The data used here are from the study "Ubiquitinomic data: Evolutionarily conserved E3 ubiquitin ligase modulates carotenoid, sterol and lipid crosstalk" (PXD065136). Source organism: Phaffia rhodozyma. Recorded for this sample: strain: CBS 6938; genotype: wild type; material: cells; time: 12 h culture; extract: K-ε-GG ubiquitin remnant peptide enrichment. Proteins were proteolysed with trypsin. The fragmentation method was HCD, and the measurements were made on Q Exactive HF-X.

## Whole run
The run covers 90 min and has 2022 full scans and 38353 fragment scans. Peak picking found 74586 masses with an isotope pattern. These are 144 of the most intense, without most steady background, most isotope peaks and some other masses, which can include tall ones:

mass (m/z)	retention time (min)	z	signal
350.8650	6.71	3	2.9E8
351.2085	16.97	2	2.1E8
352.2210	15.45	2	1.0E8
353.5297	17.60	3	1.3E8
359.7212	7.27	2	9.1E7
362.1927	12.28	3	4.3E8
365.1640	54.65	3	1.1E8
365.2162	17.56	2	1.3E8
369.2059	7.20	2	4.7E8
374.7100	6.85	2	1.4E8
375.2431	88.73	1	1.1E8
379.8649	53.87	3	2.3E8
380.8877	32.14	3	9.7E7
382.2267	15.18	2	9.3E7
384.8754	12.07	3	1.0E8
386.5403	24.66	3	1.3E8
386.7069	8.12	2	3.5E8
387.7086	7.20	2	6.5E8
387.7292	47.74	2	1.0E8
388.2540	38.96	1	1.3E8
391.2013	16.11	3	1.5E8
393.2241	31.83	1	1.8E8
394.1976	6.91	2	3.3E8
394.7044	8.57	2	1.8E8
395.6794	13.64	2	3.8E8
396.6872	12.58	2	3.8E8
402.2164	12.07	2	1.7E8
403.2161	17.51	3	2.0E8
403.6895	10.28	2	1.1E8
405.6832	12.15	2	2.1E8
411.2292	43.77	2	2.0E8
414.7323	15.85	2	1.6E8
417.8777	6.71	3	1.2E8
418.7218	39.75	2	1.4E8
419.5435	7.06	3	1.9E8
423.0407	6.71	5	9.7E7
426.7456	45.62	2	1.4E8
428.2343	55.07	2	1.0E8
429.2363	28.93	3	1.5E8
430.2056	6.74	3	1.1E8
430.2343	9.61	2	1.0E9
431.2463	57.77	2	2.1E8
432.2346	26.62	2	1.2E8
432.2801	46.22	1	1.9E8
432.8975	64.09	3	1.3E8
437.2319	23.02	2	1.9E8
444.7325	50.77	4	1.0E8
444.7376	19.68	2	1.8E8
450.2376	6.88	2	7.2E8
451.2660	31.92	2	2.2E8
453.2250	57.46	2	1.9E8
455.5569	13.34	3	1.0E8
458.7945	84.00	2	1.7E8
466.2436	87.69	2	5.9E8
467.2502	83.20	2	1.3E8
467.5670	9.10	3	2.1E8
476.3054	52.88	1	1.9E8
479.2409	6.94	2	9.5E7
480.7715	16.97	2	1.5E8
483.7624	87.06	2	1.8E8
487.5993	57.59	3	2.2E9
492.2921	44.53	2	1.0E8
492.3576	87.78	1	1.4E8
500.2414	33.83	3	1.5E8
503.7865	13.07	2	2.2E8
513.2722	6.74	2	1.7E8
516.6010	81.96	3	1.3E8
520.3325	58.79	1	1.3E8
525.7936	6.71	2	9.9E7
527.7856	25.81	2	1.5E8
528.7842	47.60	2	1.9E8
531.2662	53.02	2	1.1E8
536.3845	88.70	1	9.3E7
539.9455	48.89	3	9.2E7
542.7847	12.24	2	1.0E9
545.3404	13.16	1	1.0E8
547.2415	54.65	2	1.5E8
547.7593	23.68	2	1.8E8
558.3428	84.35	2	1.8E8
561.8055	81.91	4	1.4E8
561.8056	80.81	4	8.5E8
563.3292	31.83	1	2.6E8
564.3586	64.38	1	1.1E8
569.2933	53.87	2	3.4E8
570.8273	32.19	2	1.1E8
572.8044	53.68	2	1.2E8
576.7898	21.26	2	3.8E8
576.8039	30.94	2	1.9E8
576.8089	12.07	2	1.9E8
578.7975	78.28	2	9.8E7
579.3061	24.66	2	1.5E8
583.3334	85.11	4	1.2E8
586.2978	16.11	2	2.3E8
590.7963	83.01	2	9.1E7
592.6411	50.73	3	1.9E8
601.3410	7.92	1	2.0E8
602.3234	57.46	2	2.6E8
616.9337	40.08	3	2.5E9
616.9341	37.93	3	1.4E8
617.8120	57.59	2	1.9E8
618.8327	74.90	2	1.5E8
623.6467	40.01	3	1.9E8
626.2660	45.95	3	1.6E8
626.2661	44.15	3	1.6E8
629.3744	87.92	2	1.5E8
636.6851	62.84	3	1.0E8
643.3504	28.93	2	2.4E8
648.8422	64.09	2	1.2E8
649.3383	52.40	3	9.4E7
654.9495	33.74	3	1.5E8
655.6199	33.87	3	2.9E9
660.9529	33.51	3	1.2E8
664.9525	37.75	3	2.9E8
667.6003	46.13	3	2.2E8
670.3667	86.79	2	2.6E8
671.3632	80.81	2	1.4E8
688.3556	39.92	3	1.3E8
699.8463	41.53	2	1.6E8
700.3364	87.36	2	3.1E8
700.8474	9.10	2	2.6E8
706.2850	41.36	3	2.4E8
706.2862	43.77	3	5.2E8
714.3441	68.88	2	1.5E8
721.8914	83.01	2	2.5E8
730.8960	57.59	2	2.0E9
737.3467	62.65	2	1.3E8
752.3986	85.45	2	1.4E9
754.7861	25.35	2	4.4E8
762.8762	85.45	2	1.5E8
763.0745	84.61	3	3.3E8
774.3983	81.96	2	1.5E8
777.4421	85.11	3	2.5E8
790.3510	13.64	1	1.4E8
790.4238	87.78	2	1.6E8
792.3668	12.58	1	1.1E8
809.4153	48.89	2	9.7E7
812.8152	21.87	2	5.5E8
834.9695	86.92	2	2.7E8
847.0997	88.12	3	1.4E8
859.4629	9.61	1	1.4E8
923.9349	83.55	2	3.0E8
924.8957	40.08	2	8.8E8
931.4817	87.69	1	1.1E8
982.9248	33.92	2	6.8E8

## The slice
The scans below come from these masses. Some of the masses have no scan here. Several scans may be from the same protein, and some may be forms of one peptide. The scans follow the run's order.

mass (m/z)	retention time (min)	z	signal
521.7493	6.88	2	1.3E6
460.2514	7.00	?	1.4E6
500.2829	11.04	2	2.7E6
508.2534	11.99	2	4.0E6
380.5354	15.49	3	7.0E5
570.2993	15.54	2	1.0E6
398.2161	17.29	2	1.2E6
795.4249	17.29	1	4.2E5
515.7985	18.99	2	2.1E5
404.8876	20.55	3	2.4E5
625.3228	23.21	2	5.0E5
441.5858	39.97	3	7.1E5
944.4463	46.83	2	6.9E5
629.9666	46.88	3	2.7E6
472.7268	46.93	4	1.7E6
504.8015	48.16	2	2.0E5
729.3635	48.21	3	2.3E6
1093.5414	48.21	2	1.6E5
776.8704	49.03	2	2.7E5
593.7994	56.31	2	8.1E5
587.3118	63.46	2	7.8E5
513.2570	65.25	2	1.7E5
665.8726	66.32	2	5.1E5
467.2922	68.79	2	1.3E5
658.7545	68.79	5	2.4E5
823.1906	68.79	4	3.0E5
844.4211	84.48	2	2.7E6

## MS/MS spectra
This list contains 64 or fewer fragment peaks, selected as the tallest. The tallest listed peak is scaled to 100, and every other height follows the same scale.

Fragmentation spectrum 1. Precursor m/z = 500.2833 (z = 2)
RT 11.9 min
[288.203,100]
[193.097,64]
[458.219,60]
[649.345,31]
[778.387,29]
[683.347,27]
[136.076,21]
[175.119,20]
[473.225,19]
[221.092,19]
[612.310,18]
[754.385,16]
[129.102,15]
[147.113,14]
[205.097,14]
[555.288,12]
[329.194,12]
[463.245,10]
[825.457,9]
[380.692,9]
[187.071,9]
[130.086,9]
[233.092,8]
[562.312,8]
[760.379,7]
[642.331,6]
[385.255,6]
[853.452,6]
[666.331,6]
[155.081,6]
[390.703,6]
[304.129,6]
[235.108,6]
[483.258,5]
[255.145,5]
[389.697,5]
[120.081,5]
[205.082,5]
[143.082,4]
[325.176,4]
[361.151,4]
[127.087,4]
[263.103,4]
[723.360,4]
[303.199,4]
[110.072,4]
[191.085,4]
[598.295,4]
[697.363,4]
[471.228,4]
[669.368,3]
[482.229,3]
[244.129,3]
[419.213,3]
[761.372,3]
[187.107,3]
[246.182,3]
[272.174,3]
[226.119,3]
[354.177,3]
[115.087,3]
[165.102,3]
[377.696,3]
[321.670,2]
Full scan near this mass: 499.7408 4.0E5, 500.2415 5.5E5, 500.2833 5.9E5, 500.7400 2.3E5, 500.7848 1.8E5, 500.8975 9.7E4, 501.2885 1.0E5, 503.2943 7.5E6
Ion assignments: 147.113 = y1 +K | 246.182 = y2 +V | 303.199 = y3 +G | 598.295 = b6 | 697.363 = b7 +V | 754.385 = b8 +G | 377.696 = b8 2+ | 853.452 = b9 +V | 129.102 = y1-H2O | 130.086 = y1-NH3 | 669.368 = a7 | 825.457 = a9
Rank 1: TREPGGVGVK
Certainty: 70%

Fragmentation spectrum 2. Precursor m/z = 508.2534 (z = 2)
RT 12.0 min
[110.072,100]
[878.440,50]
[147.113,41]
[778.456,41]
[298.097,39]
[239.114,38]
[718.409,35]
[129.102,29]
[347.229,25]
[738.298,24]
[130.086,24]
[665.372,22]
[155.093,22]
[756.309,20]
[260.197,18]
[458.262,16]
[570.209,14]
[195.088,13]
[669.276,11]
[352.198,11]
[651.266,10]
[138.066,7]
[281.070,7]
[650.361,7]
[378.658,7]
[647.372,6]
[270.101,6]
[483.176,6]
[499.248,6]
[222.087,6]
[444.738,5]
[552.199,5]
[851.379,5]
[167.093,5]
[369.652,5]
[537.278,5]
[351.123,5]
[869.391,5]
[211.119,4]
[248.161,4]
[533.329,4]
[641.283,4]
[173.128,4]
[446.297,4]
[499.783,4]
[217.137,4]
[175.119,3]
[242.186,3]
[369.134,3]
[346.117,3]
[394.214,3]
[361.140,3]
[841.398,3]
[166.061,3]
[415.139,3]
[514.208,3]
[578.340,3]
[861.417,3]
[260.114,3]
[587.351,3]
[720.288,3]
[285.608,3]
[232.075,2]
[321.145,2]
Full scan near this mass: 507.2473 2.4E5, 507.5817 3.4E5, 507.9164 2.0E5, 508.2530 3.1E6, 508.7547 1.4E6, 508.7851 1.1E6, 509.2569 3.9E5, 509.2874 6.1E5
Ion assignments: 147.113 = y1 +K | 260.197 = y2 +L | 347.229 = y3 +S | 446.297 = y4 +V | 533.329 = y5 +S | 647.372 = y6 +N | 718.409 = y7 +A | 878.440 = y8 +C(+57.02) | 298.097 = b2 +HC(+57.02) | 369.134 = b3 +A | 483.176 = b4 +N | 570.209 = b5 +S | 285.608 = b5 2+ | 669.276 = b6 +V | 756.309 = b7 +S | 378.658 = b7 2+ | 869.391 = b8 +L | 129.102 = y1-H2O | 130.086 = y1-NH3 | 242.186 = y2-H2O | 861.417 = y8-NH3 | 351.123 = b3-H2O | 552.199 = b5-H2O | 651.266 = b6-H2O | 738.298 = b7-H2O | 369.652 = b7-H2O 2+ | 851.379 = b8-H2O | 270.101 = a2 | 641.283 = a6 | 841.398 = a8 | 499.248 = prec-H2O 2+ | 232.075 = internal-C(+57.02)A | 346.117 = internal-C(+57.02)AN | 110.072 = immonium H
Rank 1: HC(+57.02)ANSVSLK
Certainty: 99%

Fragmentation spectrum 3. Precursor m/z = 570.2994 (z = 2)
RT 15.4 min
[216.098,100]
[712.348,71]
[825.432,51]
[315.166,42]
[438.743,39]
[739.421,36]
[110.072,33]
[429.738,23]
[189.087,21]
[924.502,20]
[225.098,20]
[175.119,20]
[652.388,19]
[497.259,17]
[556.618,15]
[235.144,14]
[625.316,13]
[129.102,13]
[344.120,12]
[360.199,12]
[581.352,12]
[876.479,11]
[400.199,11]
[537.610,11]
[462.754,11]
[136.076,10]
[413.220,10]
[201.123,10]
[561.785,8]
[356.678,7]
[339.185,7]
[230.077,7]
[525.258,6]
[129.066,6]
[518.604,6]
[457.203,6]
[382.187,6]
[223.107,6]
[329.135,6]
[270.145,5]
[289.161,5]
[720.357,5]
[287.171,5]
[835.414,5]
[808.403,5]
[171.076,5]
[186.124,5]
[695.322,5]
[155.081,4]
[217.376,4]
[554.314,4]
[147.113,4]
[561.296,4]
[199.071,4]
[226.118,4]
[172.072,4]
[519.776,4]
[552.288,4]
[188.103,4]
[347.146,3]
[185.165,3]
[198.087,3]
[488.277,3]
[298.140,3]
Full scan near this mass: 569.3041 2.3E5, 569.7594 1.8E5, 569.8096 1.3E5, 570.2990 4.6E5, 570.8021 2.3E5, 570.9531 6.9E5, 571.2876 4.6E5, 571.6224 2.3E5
Ion assignments: 175.119 = y1 +R | 289.161 = y2 +N | 360.199 = y3 +A | 497.259 = y4 +H | 625.316 = y5 +Q | 712.348 = y6 +S | 356.678 = y6 2+ | 825.432 = y7 +L | 413.220 = y7 2+ | 924.502 = y8 +V | 462.754 = y8 2+ | 519.776 = y9 2+ +N | 216.098 = b2 +TN | 315.166 = b3 +V | 695.322 = y6-NH3 | 808.403 = y7-NH3 | 198.087 = b2-H2O | 199.071 = b2-NH3 | 298.140 = b3-NH3 | 382.187 = b7-NH3 2+ | 188.103 = a2 | 287.171 = a3 | 561.296 = prec-H2O 2+ | 561.785 = prec-NH3 2+ | 201.123 = internal-LS | 110.072 = immonium H
Rank 1: TNVLSQHANR
Certainty: 99%
Probable co-eluting peptide: YVHSAGVIHR/2 at m/z 569.81, with 400.199 = b3 | 581.352 = y5 | 652.388 = y6 | 739.421 = y7 | 876.479 = y8

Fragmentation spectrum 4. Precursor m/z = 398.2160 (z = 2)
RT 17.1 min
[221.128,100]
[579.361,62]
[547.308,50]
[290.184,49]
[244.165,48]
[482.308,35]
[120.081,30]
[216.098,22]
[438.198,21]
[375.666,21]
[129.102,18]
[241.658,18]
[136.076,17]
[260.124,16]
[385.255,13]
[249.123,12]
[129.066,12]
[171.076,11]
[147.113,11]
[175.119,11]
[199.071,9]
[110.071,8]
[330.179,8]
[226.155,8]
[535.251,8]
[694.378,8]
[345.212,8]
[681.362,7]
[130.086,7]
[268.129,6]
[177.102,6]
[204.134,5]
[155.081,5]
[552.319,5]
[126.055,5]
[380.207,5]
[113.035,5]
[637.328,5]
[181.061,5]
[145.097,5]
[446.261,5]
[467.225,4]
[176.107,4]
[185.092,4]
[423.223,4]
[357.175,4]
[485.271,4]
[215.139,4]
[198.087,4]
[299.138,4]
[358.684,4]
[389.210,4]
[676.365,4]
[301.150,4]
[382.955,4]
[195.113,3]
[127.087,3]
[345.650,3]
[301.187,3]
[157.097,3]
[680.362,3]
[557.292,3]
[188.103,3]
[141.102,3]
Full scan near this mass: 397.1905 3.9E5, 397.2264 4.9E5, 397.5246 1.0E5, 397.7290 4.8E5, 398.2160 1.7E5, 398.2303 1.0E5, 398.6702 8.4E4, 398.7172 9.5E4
Ion assignments: 147.113 = y1 +K | 244.165 = y2 +P | 345.212 = y3 +T | 446.261 = y4 +T | 547.308 = y5 +T | 694.378 = y6 +F | 249.123 = b2 +TF | 129.102 = y1-H2O | 130.086 = y1-NH3 | 226.155 = y2-H2O | 676.365 = y6-H2O | 221.128 = a2 | 389.210 = prec-H2O 2+ | 120.081 = immonium F
Rank 1: TFTTTPK
Certainty: 99%

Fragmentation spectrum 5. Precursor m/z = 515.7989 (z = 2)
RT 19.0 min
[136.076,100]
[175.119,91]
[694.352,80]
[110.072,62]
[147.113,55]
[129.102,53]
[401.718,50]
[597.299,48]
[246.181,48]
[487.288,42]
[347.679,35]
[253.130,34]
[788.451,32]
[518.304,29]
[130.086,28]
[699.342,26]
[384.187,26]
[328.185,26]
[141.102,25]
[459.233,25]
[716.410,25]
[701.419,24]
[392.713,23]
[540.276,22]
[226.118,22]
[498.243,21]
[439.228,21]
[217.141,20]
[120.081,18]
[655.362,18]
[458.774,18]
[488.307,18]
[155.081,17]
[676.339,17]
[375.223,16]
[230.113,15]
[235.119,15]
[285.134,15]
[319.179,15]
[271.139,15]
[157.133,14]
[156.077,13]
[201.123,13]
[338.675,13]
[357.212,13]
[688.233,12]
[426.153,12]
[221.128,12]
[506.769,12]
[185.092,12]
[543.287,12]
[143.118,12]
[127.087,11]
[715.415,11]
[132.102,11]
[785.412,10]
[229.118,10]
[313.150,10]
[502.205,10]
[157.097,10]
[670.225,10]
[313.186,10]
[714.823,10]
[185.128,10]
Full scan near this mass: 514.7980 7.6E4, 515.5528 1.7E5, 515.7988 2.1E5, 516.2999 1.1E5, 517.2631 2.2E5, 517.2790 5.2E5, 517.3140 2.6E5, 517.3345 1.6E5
Ion assignments: 147.113 = y1 +K | 246.181 = y2 +V | 375.223 = y3 +E | 488.307 = y4 +L | 701.419 = y6 +NV | 788.451 = y7 +S | 543.287 = b4 | 785.412 = b6 +LE | 129.102 = y1-H2O | 130.086 = y1-NH3 | 357.212 = y3-H2O | 313.150 = b2-NH3
Rank 1: K(+114.04)SNVLEVK
Certainty: 99%

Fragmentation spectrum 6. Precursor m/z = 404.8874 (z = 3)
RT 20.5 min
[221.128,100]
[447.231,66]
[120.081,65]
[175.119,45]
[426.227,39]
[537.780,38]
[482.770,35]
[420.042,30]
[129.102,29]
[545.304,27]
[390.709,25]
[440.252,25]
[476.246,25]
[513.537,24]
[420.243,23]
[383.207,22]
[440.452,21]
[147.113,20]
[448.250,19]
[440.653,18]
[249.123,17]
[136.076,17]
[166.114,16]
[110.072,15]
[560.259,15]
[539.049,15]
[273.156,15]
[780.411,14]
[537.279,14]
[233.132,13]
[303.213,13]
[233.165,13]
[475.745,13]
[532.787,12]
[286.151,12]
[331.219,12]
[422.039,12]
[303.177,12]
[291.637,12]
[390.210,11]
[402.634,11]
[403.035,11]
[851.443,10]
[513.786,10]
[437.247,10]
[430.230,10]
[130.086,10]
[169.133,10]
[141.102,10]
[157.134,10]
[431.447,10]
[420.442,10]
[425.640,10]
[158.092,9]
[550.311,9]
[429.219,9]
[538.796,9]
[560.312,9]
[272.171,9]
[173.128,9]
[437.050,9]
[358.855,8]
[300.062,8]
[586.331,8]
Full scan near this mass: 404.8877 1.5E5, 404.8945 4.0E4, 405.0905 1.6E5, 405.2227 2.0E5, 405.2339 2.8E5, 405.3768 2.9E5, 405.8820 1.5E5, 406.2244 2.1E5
Ion assignments: 147.113 = y1 +K | 430.230 = y4 +PGE | 586.331 = y5 +R | 780.411 = y7 +GH | 390.709 = y7 2+ | 851.443 = y8 +A | 426.227 = y8 2+ | 482.770 = y9 2+ +L | 249.123 = b2 +TF | 129.102 = y1-H2O | 130.086 = y1-NH3 | 221.128 = a2 | 110.072 = immonium H | 120.081 = immonium F
Rank 1: TFLAGHRPGEK
Certainty: 99%

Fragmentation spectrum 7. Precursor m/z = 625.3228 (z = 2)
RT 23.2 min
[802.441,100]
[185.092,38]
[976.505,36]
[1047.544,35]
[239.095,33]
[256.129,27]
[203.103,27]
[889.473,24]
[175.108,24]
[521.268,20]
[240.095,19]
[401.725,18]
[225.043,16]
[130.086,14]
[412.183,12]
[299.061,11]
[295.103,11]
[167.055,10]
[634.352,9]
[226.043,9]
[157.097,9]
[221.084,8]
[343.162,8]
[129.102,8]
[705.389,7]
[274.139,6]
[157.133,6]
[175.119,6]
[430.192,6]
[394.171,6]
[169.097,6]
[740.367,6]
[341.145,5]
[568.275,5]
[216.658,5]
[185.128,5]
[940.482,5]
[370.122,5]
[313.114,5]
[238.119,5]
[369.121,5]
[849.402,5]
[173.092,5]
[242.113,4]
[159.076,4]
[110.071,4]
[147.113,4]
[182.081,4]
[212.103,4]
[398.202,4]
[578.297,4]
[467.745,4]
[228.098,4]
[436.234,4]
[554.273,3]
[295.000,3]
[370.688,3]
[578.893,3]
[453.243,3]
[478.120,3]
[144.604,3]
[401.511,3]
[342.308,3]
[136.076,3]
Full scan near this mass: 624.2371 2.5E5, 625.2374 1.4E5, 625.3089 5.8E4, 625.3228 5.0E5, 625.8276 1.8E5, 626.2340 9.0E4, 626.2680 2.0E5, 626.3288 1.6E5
Ion assignments: 175.119 = y1 +R | 521.268 = y5 | 634.352 = y6 +I | 705.389 = y7 +A | 802.441 = y8 +P | 401.725 = y8 2+ | 889.473 = y9 +S | 976.505 = y10 +S | 1047.544 = y11 +A | 203.103 = b2 +TT | 274.139 = b3 +A | 436.234 = y9-H2O 2+ | 185.092 = b2-H2O | 256.129 = b3-H2O | 343.162 = b4-H2O | 430.192 = b5-H2O | 175.108 = a2 | 157.133 = internal-AI-CO | 159.076 = internal-AS | 169.097 = internal-PA | 173.092 = internal-TA | 185.128 = internal-AI
Rank 1: TTASSPAISTASR
Certainty: 99%

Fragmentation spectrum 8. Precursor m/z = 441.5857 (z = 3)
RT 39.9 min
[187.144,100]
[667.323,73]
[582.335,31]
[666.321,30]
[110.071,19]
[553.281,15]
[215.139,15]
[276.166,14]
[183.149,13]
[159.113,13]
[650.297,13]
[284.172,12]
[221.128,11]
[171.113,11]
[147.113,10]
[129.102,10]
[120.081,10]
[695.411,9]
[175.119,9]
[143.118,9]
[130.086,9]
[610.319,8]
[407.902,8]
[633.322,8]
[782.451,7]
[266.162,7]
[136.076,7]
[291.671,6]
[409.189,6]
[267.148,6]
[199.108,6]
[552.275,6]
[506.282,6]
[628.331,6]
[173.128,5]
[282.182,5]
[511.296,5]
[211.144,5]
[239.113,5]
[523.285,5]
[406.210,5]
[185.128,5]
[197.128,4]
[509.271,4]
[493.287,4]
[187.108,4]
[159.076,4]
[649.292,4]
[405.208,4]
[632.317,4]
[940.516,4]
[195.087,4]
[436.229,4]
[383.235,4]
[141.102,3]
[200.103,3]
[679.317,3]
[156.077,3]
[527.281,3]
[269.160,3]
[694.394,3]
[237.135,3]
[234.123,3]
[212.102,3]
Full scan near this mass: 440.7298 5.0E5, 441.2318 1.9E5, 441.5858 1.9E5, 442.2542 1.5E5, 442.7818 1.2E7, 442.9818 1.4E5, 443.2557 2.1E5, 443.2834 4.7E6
Ion assignments: 147.113 = y1 +K | 284.172 = y2 +H | 511.296 = y4 +QV | 582.335 = y5 +A | 291.671 = y5 2+ | 782.451 = y7 +SI | 506.282 = y10 2+ +ASA | 407.902 = y12 3+ +PI | 199.108 = b2 +TP | 628.331 = b7 | 940.516 = b10 +IAQ | 129.102 = y1-H2O | 130.086 = y1-NH3 | 266.162 = y2-H2O | 267.148 = y2-NH3 | 493.287 = y4-H2O | 523.285 = b6-H2O | 610.319 = b7-H2O | 171.113 = a2 | 282.182 = internal-PIA | 436.229 = internal-AQVH | 527.281 = internal-PIASAS | 110.071 = immonium H
Rank 1: TPIASASIAQVHK
Certainty: 99%

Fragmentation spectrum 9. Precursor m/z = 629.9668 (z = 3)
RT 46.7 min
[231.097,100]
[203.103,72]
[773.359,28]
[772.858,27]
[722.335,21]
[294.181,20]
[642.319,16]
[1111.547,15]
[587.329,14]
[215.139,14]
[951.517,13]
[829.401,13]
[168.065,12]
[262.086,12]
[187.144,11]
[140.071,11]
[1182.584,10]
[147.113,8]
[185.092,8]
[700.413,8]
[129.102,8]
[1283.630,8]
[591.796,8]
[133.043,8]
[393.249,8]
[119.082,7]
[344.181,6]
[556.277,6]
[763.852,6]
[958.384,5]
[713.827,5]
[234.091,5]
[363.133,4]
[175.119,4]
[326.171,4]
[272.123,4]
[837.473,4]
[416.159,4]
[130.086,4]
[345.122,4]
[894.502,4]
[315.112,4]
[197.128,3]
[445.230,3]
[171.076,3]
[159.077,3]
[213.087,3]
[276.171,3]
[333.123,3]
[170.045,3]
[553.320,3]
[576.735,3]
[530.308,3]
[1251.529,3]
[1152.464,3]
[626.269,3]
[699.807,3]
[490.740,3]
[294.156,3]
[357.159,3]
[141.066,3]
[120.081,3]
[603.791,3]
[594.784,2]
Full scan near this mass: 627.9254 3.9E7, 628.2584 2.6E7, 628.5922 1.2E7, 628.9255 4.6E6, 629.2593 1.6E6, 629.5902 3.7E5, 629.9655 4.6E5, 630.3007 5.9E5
Ion assignments: 147.113 = y1 +K | 294.181 = y2 +F | 393.249 = y3 +V | 197.128 = y3 2+ | 530.308 = y4 +H | 587.329 = y5 +G | 700.413 = y6 +I | 837.473 = y7 +H | 894.502 = y8 +G | 951.517 = y9 +G | 1111.547 = y10 +C(+57.02) | 556.277 = y10 2+ | 1182.584 = y11 +A | 591.796 = y11 2+ | 1283.630 = y12 +T | 642.319 = y12 2+ | 722.335 = y13 2+ +C(+57.02) | 772.858 = y14 2+ +T | 829.401 = y15 2+ +I | 231.097 = b2 +TE | 344.181 = b3 +I | 445.230 = b4 +T | 129.102 = y1-H2O | 130.086 = y1-NH3 | 276.171 = y2-H2O | 713.827 = y13-NH3 2+ | 763.852 = y14-H2O 2+ | 213.087 = b2-H2O | 326.171 = b3-H2O | 203.103 = a2 | 187.144 = internal-IT-CO | 215.139 = internal-IT | 234.091 = internal-TC(+57.02)-CO | 262.086 = internal-TC(+57.02) | 294.156 = internal-GHV | 315.112 = internal-C(+57.02)TA-H2O | 333.123 = internal-C(+57.02)TA | 345.122 = internal-TC(+57.02)T-H2O | 363.133 = internal-TC(+57.02)T | 120.081 = immonium F | 133.043 = immonium C(cam) | 773.359 = y14 2+ iso1
Rank 1: TEITC(+57.02)TAC(+57.02)GGHIGHVFK
Certainty: 99%

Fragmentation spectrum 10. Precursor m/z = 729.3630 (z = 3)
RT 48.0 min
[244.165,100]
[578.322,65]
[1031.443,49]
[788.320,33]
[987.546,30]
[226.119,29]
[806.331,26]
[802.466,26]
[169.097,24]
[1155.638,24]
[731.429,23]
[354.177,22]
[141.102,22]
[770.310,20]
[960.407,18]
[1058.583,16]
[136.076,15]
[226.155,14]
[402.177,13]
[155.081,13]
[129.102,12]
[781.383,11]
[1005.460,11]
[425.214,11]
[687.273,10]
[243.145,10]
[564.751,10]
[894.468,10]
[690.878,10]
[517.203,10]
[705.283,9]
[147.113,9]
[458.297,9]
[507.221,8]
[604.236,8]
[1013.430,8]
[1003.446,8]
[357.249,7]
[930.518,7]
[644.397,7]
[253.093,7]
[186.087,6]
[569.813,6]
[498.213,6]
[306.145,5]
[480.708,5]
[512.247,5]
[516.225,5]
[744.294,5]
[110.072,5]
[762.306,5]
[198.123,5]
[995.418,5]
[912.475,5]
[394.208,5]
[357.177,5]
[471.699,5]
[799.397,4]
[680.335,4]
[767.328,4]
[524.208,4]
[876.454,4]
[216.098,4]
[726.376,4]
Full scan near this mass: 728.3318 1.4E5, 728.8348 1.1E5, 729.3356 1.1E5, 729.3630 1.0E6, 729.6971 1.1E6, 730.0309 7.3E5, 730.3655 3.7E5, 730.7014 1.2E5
Ion assignments: 147.113 = y1 +K | 244.165 = y2 +P | 357.249 = y3 +I | 458.297 = y4 +T | 644.397 = y6 +SV | 731.429 = y7 +S | 802.466 = y8 +A | 930.518 = y9 +Q | 987.546 = y10 +G | 1058.583 = y11 +A | 1155.638 = y12 +P | 578.322 = y12 2+ | 690.878 = y15 2+ +PGA | 402.177 = b3 +TYH | 517.203 = b4 +D | 604.236 = b5 +S | 705.283 = b6 +T | 806.331 = b7 +T | 960.407 = b9 +PG | 480.708 = b9 2+ | 1031.443 = b10 +A | 516.225 = b10 2+ | 564.751 = b11 2+ +P | 129.102 = y1-H2O | 226.155 = y2-H2O | 569.813 = y12-NH3 2+ | 687.273 = b6-H2O | 788.320 = b7-H2O | 471.699 = b9-H2O 2+ | 1013.430 = b10-H2O | 507.221 = b10-H2O 2+ | 1003.446 = a10 | 141.102 = internal-AP-CO | 155.081 = internal-PG | 169.097 = internal-AP | 186.087 = internal-GQ | 226.119 = internal-PGA | 253.093 = internal-HD | 354.177 = internal-PAGQ | 357.177 = internal-TTPG | 394.208 = internal-PGAPA | 425.214 = internal-PAGQA | 512.247 = internal-PAGQAS | 110.072 = immonium H | 136.076 = immonium Y
Rank 1: TYHDSTTPGAPAGQASSVTIPK
Certainty: 99%

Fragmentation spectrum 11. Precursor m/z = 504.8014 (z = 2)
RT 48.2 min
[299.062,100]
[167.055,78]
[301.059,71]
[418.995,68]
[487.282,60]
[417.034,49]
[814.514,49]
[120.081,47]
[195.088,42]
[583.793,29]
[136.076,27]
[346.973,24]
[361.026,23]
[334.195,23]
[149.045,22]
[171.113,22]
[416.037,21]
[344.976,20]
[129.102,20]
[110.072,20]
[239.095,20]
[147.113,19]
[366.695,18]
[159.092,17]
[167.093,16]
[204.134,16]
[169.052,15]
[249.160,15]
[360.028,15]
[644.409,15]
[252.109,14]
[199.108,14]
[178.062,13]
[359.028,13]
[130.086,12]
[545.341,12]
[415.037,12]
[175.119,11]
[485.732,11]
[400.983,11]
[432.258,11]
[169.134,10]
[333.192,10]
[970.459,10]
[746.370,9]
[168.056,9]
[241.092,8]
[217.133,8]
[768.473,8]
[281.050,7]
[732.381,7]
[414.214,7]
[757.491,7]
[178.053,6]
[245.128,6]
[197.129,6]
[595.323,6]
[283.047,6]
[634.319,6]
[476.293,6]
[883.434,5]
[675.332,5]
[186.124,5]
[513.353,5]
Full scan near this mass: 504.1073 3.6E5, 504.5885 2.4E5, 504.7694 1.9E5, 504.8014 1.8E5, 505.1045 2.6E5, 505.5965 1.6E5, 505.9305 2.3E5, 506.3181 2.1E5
Ion assignments: 175.119 = y1 +R | 432.258 = y4 +LGS | 545.341 = y5 +L | 644.409 = y6 +V | 757.491 = y7 +L | 814.514 = y8 +G | 476.293 = y9 2+ +H | 195.088 = b2 +GH | 252.109 = b3 +G | 167.093 = a2 | 110.072 = immonium H
Rank 1: GHGLVLLGSR
Certainty: 99%

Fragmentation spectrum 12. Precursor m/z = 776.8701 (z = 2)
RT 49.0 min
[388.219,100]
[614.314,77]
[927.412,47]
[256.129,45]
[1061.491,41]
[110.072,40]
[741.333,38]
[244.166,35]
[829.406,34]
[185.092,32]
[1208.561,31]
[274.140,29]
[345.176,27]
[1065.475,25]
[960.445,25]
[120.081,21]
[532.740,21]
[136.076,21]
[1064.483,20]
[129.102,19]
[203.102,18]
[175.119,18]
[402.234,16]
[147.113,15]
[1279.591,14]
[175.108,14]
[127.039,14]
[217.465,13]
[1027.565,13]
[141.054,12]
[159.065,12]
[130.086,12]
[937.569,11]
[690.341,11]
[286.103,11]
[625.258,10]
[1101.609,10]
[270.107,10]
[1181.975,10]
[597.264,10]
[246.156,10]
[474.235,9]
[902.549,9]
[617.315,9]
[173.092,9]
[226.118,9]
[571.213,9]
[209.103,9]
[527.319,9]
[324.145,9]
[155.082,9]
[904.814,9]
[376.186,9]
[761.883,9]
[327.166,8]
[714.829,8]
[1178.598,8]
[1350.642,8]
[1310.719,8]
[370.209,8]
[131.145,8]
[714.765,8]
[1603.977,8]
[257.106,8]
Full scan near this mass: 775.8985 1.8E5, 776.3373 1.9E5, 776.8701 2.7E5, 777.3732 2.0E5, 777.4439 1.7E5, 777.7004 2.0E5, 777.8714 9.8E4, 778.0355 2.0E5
Ion assignments: 147.113 = y1 +K | 388.219 = y4 +PGS | 614.314 = y6 +PE | 829.406 = y8 +SQ | 960.445 = y9 +M | 1061.491 = y10 +T | 1208.561 = y11 +F | 1279.591 = y12 +A | 1350.642 = y13 +A | 203.102 = b2 +TT | 274.140 = b3 +A | 345.176 = b4 +A | 129.102 = y1-H2O | 130.086 = y1-NH3 | 370.209 = y4-H2O | 185.092 = b2-H2O | 256.129 = b3-H2O | 327.166 = b4-H2O | 474.235 = b5-H2O | 175.108 = a2 | 155.082 = internal-PG | 173.092 = internal-TA | 226.118 = internal-QP | 120.081 = immonium F
Rank 1: TTAAFTMSQPEPGSK
Certainty: 99%

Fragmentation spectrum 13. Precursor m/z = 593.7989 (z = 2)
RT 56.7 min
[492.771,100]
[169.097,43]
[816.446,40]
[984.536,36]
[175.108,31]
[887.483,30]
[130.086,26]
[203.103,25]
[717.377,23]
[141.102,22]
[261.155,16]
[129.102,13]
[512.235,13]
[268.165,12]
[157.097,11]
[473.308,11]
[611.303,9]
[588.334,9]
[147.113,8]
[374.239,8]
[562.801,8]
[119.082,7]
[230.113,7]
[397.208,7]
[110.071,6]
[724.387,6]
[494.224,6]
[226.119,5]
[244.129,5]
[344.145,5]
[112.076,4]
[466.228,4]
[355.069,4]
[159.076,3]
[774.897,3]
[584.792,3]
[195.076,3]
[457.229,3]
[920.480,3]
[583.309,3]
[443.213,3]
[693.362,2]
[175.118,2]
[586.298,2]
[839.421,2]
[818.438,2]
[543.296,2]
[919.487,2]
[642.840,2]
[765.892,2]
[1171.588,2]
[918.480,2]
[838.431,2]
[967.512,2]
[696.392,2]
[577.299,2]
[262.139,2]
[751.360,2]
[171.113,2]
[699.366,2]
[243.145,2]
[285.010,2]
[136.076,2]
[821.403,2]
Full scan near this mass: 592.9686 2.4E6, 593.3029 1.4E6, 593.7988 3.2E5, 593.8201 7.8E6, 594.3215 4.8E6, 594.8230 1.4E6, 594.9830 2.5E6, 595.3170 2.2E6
Ion assignments: nothing assigned
Rank 1: unidentified
Part of the spectrum fits: TTPAVEDVLNK/2 at m/z 593.82, with 147.113 = y1 | 203.103 = b2 | 261.155 = y2 | 374.239 = y3 | 473.308 = y4 | 588.334 = y5 | 717.377 = y6 | 816.446 = y7 | 887.483 = y8 | 984.536 = y9

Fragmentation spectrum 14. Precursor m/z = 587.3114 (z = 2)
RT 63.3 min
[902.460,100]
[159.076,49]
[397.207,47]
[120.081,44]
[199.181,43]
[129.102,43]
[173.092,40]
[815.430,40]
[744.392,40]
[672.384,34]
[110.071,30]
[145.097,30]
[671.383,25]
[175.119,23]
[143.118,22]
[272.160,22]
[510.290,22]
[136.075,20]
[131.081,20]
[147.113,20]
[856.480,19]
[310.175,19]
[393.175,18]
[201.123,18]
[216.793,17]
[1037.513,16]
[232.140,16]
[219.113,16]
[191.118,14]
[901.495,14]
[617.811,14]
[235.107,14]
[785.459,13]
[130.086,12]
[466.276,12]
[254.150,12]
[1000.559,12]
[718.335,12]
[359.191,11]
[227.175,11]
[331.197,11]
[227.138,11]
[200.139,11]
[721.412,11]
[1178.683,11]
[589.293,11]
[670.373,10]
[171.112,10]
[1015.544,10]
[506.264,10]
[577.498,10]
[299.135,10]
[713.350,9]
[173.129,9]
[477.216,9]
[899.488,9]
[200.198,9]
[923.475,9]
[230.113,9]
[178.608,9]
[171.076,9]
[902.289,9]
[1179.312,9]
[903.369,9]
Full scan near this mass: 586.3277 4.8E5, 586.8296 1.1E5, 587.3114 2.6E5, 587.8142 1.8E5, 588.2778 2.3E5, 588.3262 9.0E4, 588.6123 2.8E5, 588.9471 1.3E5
Ion assignments: 147.113 = y1 +K | 310.175 = y2 +Y | 397.207 = y3 +S | 510.290 = y4 +I | 744.392 = y6 +AY | 815.430 = y7 +A | 902.460 = y8 +S | 1015.544 = y9 +L | 159.076 = b2 +TG | 272.160 = b3 +L | 359.191 = b4 +S | 129.102 = y1-H2O | 130.086 = y1-NH3 | 254.150 = b3-H2O | 131.081 = a2 | 331.197 = a4 | 230.113 = internal-SAA | 393.175 = internal-SAAY | 136.075 = immonium Y
Rank 1: TGLSAAYISYK
Certainty: 99%

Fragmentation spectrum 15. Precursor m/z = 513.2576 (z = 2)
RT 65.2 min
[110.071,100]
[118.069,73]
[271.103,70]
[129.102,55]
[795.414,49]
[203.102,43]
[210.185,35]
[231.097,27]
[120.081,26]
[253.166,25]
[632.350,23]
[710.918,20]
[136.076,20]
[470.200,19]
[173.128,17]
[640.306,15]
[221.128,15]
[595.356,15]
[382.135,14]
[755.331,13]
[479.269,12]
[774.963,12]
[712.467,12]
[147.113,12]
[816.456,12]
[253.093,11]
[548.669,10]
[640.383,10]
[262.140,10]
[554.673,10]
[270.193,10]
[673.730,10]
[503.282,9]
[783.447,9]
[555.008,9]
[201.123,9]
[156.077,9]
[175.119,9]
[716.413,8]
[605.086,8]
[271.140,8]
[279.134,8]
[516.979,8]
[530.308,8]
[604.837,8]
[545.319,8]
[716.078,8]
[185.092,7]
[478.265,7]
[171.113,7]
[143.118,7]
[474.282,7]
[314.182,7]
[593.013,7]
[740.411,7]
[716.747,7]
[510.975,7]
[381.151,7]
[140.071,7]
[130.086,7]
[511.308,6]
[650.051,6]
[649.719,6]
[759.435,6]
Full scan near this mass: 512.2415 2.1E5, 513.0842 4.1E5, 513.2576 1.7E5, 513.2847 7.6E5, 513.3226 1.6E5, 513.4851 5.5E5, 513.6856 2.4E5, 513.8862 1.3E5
Ion assignments: 175.119 = y1 +R | 474.282 = y3 +LW | 545.319 = y4 +A | 632.350 = y5 +S | 795.414 = y6 +Y | 231.097 = b2 +TE | 203.102 = a2 | 136.076 = immonium Y
Rank 1: TEYSALWR
Certainty: 99%

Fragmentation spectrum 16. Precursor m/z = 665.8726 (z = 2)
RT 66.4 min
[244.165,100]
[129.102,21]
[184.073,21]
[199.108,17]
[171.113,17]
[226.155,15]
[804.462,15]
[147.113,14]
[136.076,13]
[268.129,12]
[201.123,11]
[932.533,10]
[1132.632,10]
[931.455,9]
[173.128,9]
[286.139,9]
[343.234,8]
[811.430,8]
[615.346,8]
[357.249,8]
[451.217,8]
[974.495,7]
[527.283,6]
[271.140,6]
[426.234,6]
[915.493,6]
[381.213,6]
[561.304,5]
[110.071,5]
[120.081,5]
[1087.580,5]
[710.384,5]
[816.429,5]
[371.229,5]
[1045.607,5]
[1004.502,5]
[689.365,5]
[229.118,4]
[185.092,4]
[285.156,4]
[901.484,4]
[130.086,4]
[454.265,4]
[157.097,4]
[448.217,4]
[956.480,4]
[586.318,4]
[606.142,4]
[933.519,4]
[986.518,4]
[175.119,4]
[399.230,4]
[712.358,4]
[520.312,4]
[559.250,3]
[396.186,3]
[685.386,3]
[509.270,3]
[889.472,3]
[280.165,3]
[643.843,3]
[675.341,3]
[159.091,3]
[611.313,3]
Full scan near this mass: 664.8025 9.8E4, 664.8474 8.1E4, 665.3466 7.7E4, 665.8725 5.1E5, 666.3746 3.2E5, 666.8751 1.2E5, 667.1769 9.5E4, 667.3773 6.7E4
Ion assignments: 147.113 = y1 +K | 244.165 = y2 +P | 357.249 = y3 +I | 520.312 = y4 +Y | 804.462 = y7 +GQV | 1045.607 = y9 +LQ | 1132.632 = y10 +S | 615.346 = y11 2+ +P | 199.108 = b2 +TP | 286.139 = b3 +S | 527.283 = b5 +LQ | 712.358 = b7 +GQ | 811.430 = b8 +V | 974.495 = b9 +Y | 1087.580 = b10 +I | 129.102 = y1-H2O | 130.086 = y1-NH3 | 226.155 = y2-H2O | 915.493 = y8-NH3 | 268.129 = b3-H2O | 381.213 = b4-H2O | 509.270 = b5-H2O | 956.480 = b9-H2O | 171.113 = a2 | 157.097 = internal-PS-CO | 173.128 = internal-SL-CO | 185.092 = internal-PS | 201.123 = internal-SL | 285.156 = internal-GQV | 426.234 = internal-PSLQ | 448.217 = internal-GQVY | 611.313 = internal-PSLQGQ | 136.076 = immonium Y
Rank 1: TPSLQGQVYIPK
Certainty: 99%

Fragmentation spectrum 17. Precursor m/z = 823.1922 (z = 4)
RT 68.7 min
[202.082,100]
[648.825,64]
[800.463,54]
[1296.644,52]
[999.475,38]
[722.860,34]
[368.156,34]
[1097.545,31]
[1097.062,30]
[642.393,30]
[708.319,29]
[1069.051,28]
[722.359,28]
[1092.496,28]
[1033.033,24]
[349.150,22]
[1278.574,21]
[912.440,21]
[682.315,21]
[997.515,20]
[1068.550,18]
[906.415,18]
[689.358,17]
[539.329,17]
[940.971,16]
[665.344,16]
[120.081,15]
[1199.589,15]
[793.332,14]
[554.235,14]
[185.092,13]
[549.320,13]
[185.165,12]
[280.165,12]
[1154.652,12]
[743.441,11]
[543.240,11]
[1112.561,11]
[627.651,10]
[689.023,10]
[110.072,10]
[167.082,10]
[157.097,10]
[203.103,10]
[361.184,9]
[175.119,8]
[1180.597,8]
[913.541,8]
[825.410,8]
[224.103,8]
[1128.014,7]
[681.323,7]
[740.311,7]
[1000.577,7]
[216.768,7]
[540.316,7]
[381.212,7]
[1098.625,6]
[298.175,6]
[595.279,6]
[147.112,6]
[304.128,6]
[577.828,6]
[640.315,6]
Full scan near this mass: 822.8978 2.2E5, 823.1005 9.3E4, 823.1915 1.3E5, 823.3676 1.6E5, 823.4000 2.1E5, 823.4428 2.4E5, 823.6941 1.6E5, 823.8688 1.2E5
Ion assignments: 175.119 = y1 +R | 642.393 = y6 | 743.441 = y7 +T | 800.463 = y8 +G | 913.541 = y9 +L | 1000.577 = y10 +S | 549.320 = y11 2+ +P | 1154.652 = y12 +G | 577.828 = y12 2+ | 203.103 = b2 +TT | 595.279 = b6 | 940.971 = b19 2+ | 627.651 = b19 3+ | 997.515 = b20 2+ +L | 665.344 = b20 3+ | 1033.033 = b21 2+ +A | 689.023 = b21 3+ | 1068.550 = b22 2+ +A | 1097.062 = b23 2+ +G | 540.316 = y11-H2O 2+ | 185.092 = b2-H2O | 1180.597 = b25-NH3 2+ | 280.165 = internal-PSL-H2O | 298.175 = internal-PSL | 110.072 = immonium H | 689.358 = b21 3+ iso1 | 1069.051 = b22 2+ iso1
Rank 1: TTASPHPNPHGARPTLSTGLAAGPSLGTPSLVAR
Certainty: 90%
Probable co-eluting peptide: SNFPSLSSTTNQSFK/2 at m/z 822.90, with 147.112 = y1 | 202.082 = b2 | 349.150 = b3 | 381.212 = y3 | 825.410 = y7 | 912.440 = y8 | 999.475 = y9 | 1112.561 = y10 | 1199.589 = y11 | 1296.644 = y12

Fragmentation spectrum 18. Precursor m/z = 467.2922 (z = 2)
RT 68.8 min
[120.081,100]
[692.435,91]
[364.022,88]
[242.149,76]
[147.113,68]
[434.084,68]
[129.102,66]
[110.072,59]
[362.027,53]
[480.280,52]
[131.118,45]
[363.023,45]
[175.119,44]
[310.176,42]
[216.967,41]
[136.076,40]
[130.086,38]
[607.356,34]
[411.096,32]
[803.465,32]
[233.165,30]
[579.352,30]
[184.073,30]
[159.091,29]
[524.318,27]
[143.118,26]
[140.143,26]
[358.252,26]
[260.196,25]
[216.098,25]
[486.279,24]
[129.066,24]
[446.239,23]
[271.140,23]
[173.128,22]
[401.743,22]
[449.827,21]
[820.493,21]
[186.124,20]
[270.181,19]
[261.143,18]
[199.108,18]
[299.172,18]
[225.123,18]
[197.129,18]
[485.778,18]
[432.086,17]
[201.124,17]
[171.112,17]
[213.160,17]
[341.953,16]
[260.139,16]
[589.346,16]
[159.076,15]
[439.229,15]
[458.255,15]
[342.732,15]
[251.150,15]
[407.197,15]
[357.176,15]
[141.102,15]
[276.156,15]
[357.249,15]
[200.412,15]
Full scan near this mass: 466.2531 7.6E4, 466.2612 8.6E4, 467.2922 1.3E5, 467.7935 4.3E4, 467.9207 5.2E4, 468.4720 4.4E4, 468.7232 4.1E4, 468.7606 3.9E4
Ion assignments: 147.113 = y1 +K | 310.176 = y2 +Y | 480.280 = y4 +GI | 579.352 = y5 +V | 692.435 = y6 +L | 820.493 = y7 +Q | 242.149 = b2 +IQ | 129.102 = y1-H2O | 130.086 = y1-NH3 | 803.465 = y7-NH3 | 225.123 = b2-NH3 | 270.181 = internal-LVG | 136.076 = immonium Y
Rank 1: IQLVGIYK
Certainty: 99%

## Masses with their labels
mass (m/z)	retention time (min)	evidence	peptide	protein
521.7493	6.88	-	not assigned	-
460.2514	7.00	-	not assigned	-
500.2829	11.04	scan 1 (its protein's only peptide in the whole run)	TREPGGVGVK (uncertain)	Transcription initiation factor TFIID, subunit TAF6 (Also component of histone acetyltransferase SAGA) (A0A0F7SKT0), if the peptide is right (rests on one peptide)
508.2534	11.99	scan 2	HC(+57.02)ANSVSLK	Peptide-methionine (R)-S-oxide reductase (A0A0F7SS14)
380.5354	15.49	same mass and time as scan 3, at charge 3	TNVLSQHANR	Transcription initiation factor TFIID, subunit TAF12 (Also component of histone acetyltransferase SAGA) (A0A0F7SX55)
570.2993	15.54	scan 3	TNVLSQHANR	Transcription initiation factor TFIID, subunit TAF12 (Also component of histone acetyltransferase SAGA) (A0A0F7SX55)
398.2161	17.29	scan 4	TFTTTPK	Transcription initiation factor TFIID, subunit TAF12 (Also component of histone acetyltransferase SAGA) (A0A0F7SX55)
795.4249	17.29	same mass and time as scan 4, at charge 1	TFTTTPK	Transcription initiation factor TFIID, subunit TAF12 (Also component of histone acetyltransferase SAGA) (A0A0F7SX55)
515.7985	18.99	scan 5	K(+114.04)SNVLEVK	Transcription initiation factor TFIID, subunit TAF12 (Also component of histone acetyltransferase SAGA) (A0A0F7SX55)
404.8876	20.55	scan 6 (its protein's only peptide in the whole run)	TFLAGHRPGEK	SGNH hydrolase-type esterase domain (A0A0F7SHU3) (rests on one peptide)
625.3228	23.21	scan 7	TTASSPAISTASR	Telomere maintenance protein (A0A0F7SP75)
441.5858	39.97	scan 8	TPIASASIAQVHK	Predicted unusual protein kinase (A0A0F7SMI3)
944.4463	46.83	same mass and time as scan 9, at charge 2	TEITC(+57.02)TAC(+57.02)GGHIGHVFK	Peptide-methionine (R)-S-oxide reductase (A0A0F7SS14)
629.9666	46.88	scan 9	TEITC(+57.02)TAC(+57.02)GGHIGHVFK	Peptide-methionine (R)-S-oxide reductase (A0A0F7SS14)
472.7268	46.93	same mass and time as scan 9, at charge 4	TEITC(+57.02)TAC(+57.02)GGHIGHVFK	Peptide-methionine (R)-S-oxide reductase (A0A0F7SS14)
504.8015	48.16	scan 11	GHGLVLLGSR	Telomere maintenance protein (A0A0F7SP75)
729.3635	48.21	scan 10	TYHDSTTPGAPAGQASSVTIPK	DNA replication licensing factor MCM3 (A0A0F7SM38)
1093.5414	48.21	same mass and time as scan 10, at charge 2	TYHDSTTPGAPAGQASSVTIPK	DNA replication licensing factor MCM3 (A0A0F7SM38)
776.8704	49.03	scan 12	TTAAFTMSQPEPGSK	Peptide-methionine (R)-S-oxide reductase (A0A0F7SS14)
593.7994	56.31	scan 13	not assigned	-
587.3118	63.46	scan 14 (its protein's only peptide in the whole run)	TGLSAAYISYK	NADH dehydrogenase subunits 2, 5, and related proteins (A0A0F7SF89) (rests on one peptide)
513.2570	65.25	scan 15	TEYSALWR	Predicted unusual protein kinase (A0A0F7SMI3)
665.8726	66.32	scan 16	TPSLQGQVYIPK	Predicted unusual protein kinase (A0A0F7SMI3)
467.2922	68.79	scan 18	IQLVGIYK	DNA replication licensing factor MCM3 (A0A0F7SM38)
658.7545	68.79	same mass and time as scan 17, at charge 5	TTASPHPNPHGARPTLSTGLAAGPSLGTPSLVAR	Transcription initiation factor TFIID, subunit TAF12 (Also component of histone acetyltransferase SAGA) (A0A0F7SX55)
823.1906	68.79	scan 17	TTASPHPNPHGARPTLSTGLAAGPSLGTPSLVAR	Transcription initiation factor TFIID, subunit TAF12 (Also component of histone acetyltransferase SAGA) (A0A0F7SX55)
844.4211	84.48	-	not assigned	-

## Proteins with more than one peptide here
- Scans 2, 9 and 12: 3 peptides of Peptide-methionine (R)-S-oxide reductase (A0A0F7SS14, Phaffia rhodozyma). These scans cover residues 43-57, 145-161 and 173-181 of its 186 residues.
- Scans 3, 4, 5 and 17: 4 peptides of Transcription initiation factor TFIID, subunit TAF12 (Also component of histone acetyltransferase SAGA) (A0A0F7SX55, Phaffia rhodozyma). These scans cover residues 201-207, 407-440, 523-530 and 563-572 of its 653 residues.
- Scans 7 and 11: 2 peptides of Telomere maintenance protein (A0A0F7SP75, Phaffia rhodozyma). These scans cover residues 268-277 and 422-434 of its 1156 residues.
- Scans 8, 15 and 16: 3 peptides of Predicted unusual protein kinase (A0A0F7SMI3, Phaffia rhodozyma). These scans cover residues 171-183, 261-272 and 369-376 of its 582 residues.
- Scans 10 and 18: 2 peptides of DNA replication licensing factor MCM3 (A0A0F7SM38, Phaffia rhodozyma). These scans cover residues 164-185 and 244-251 of its 884 residues.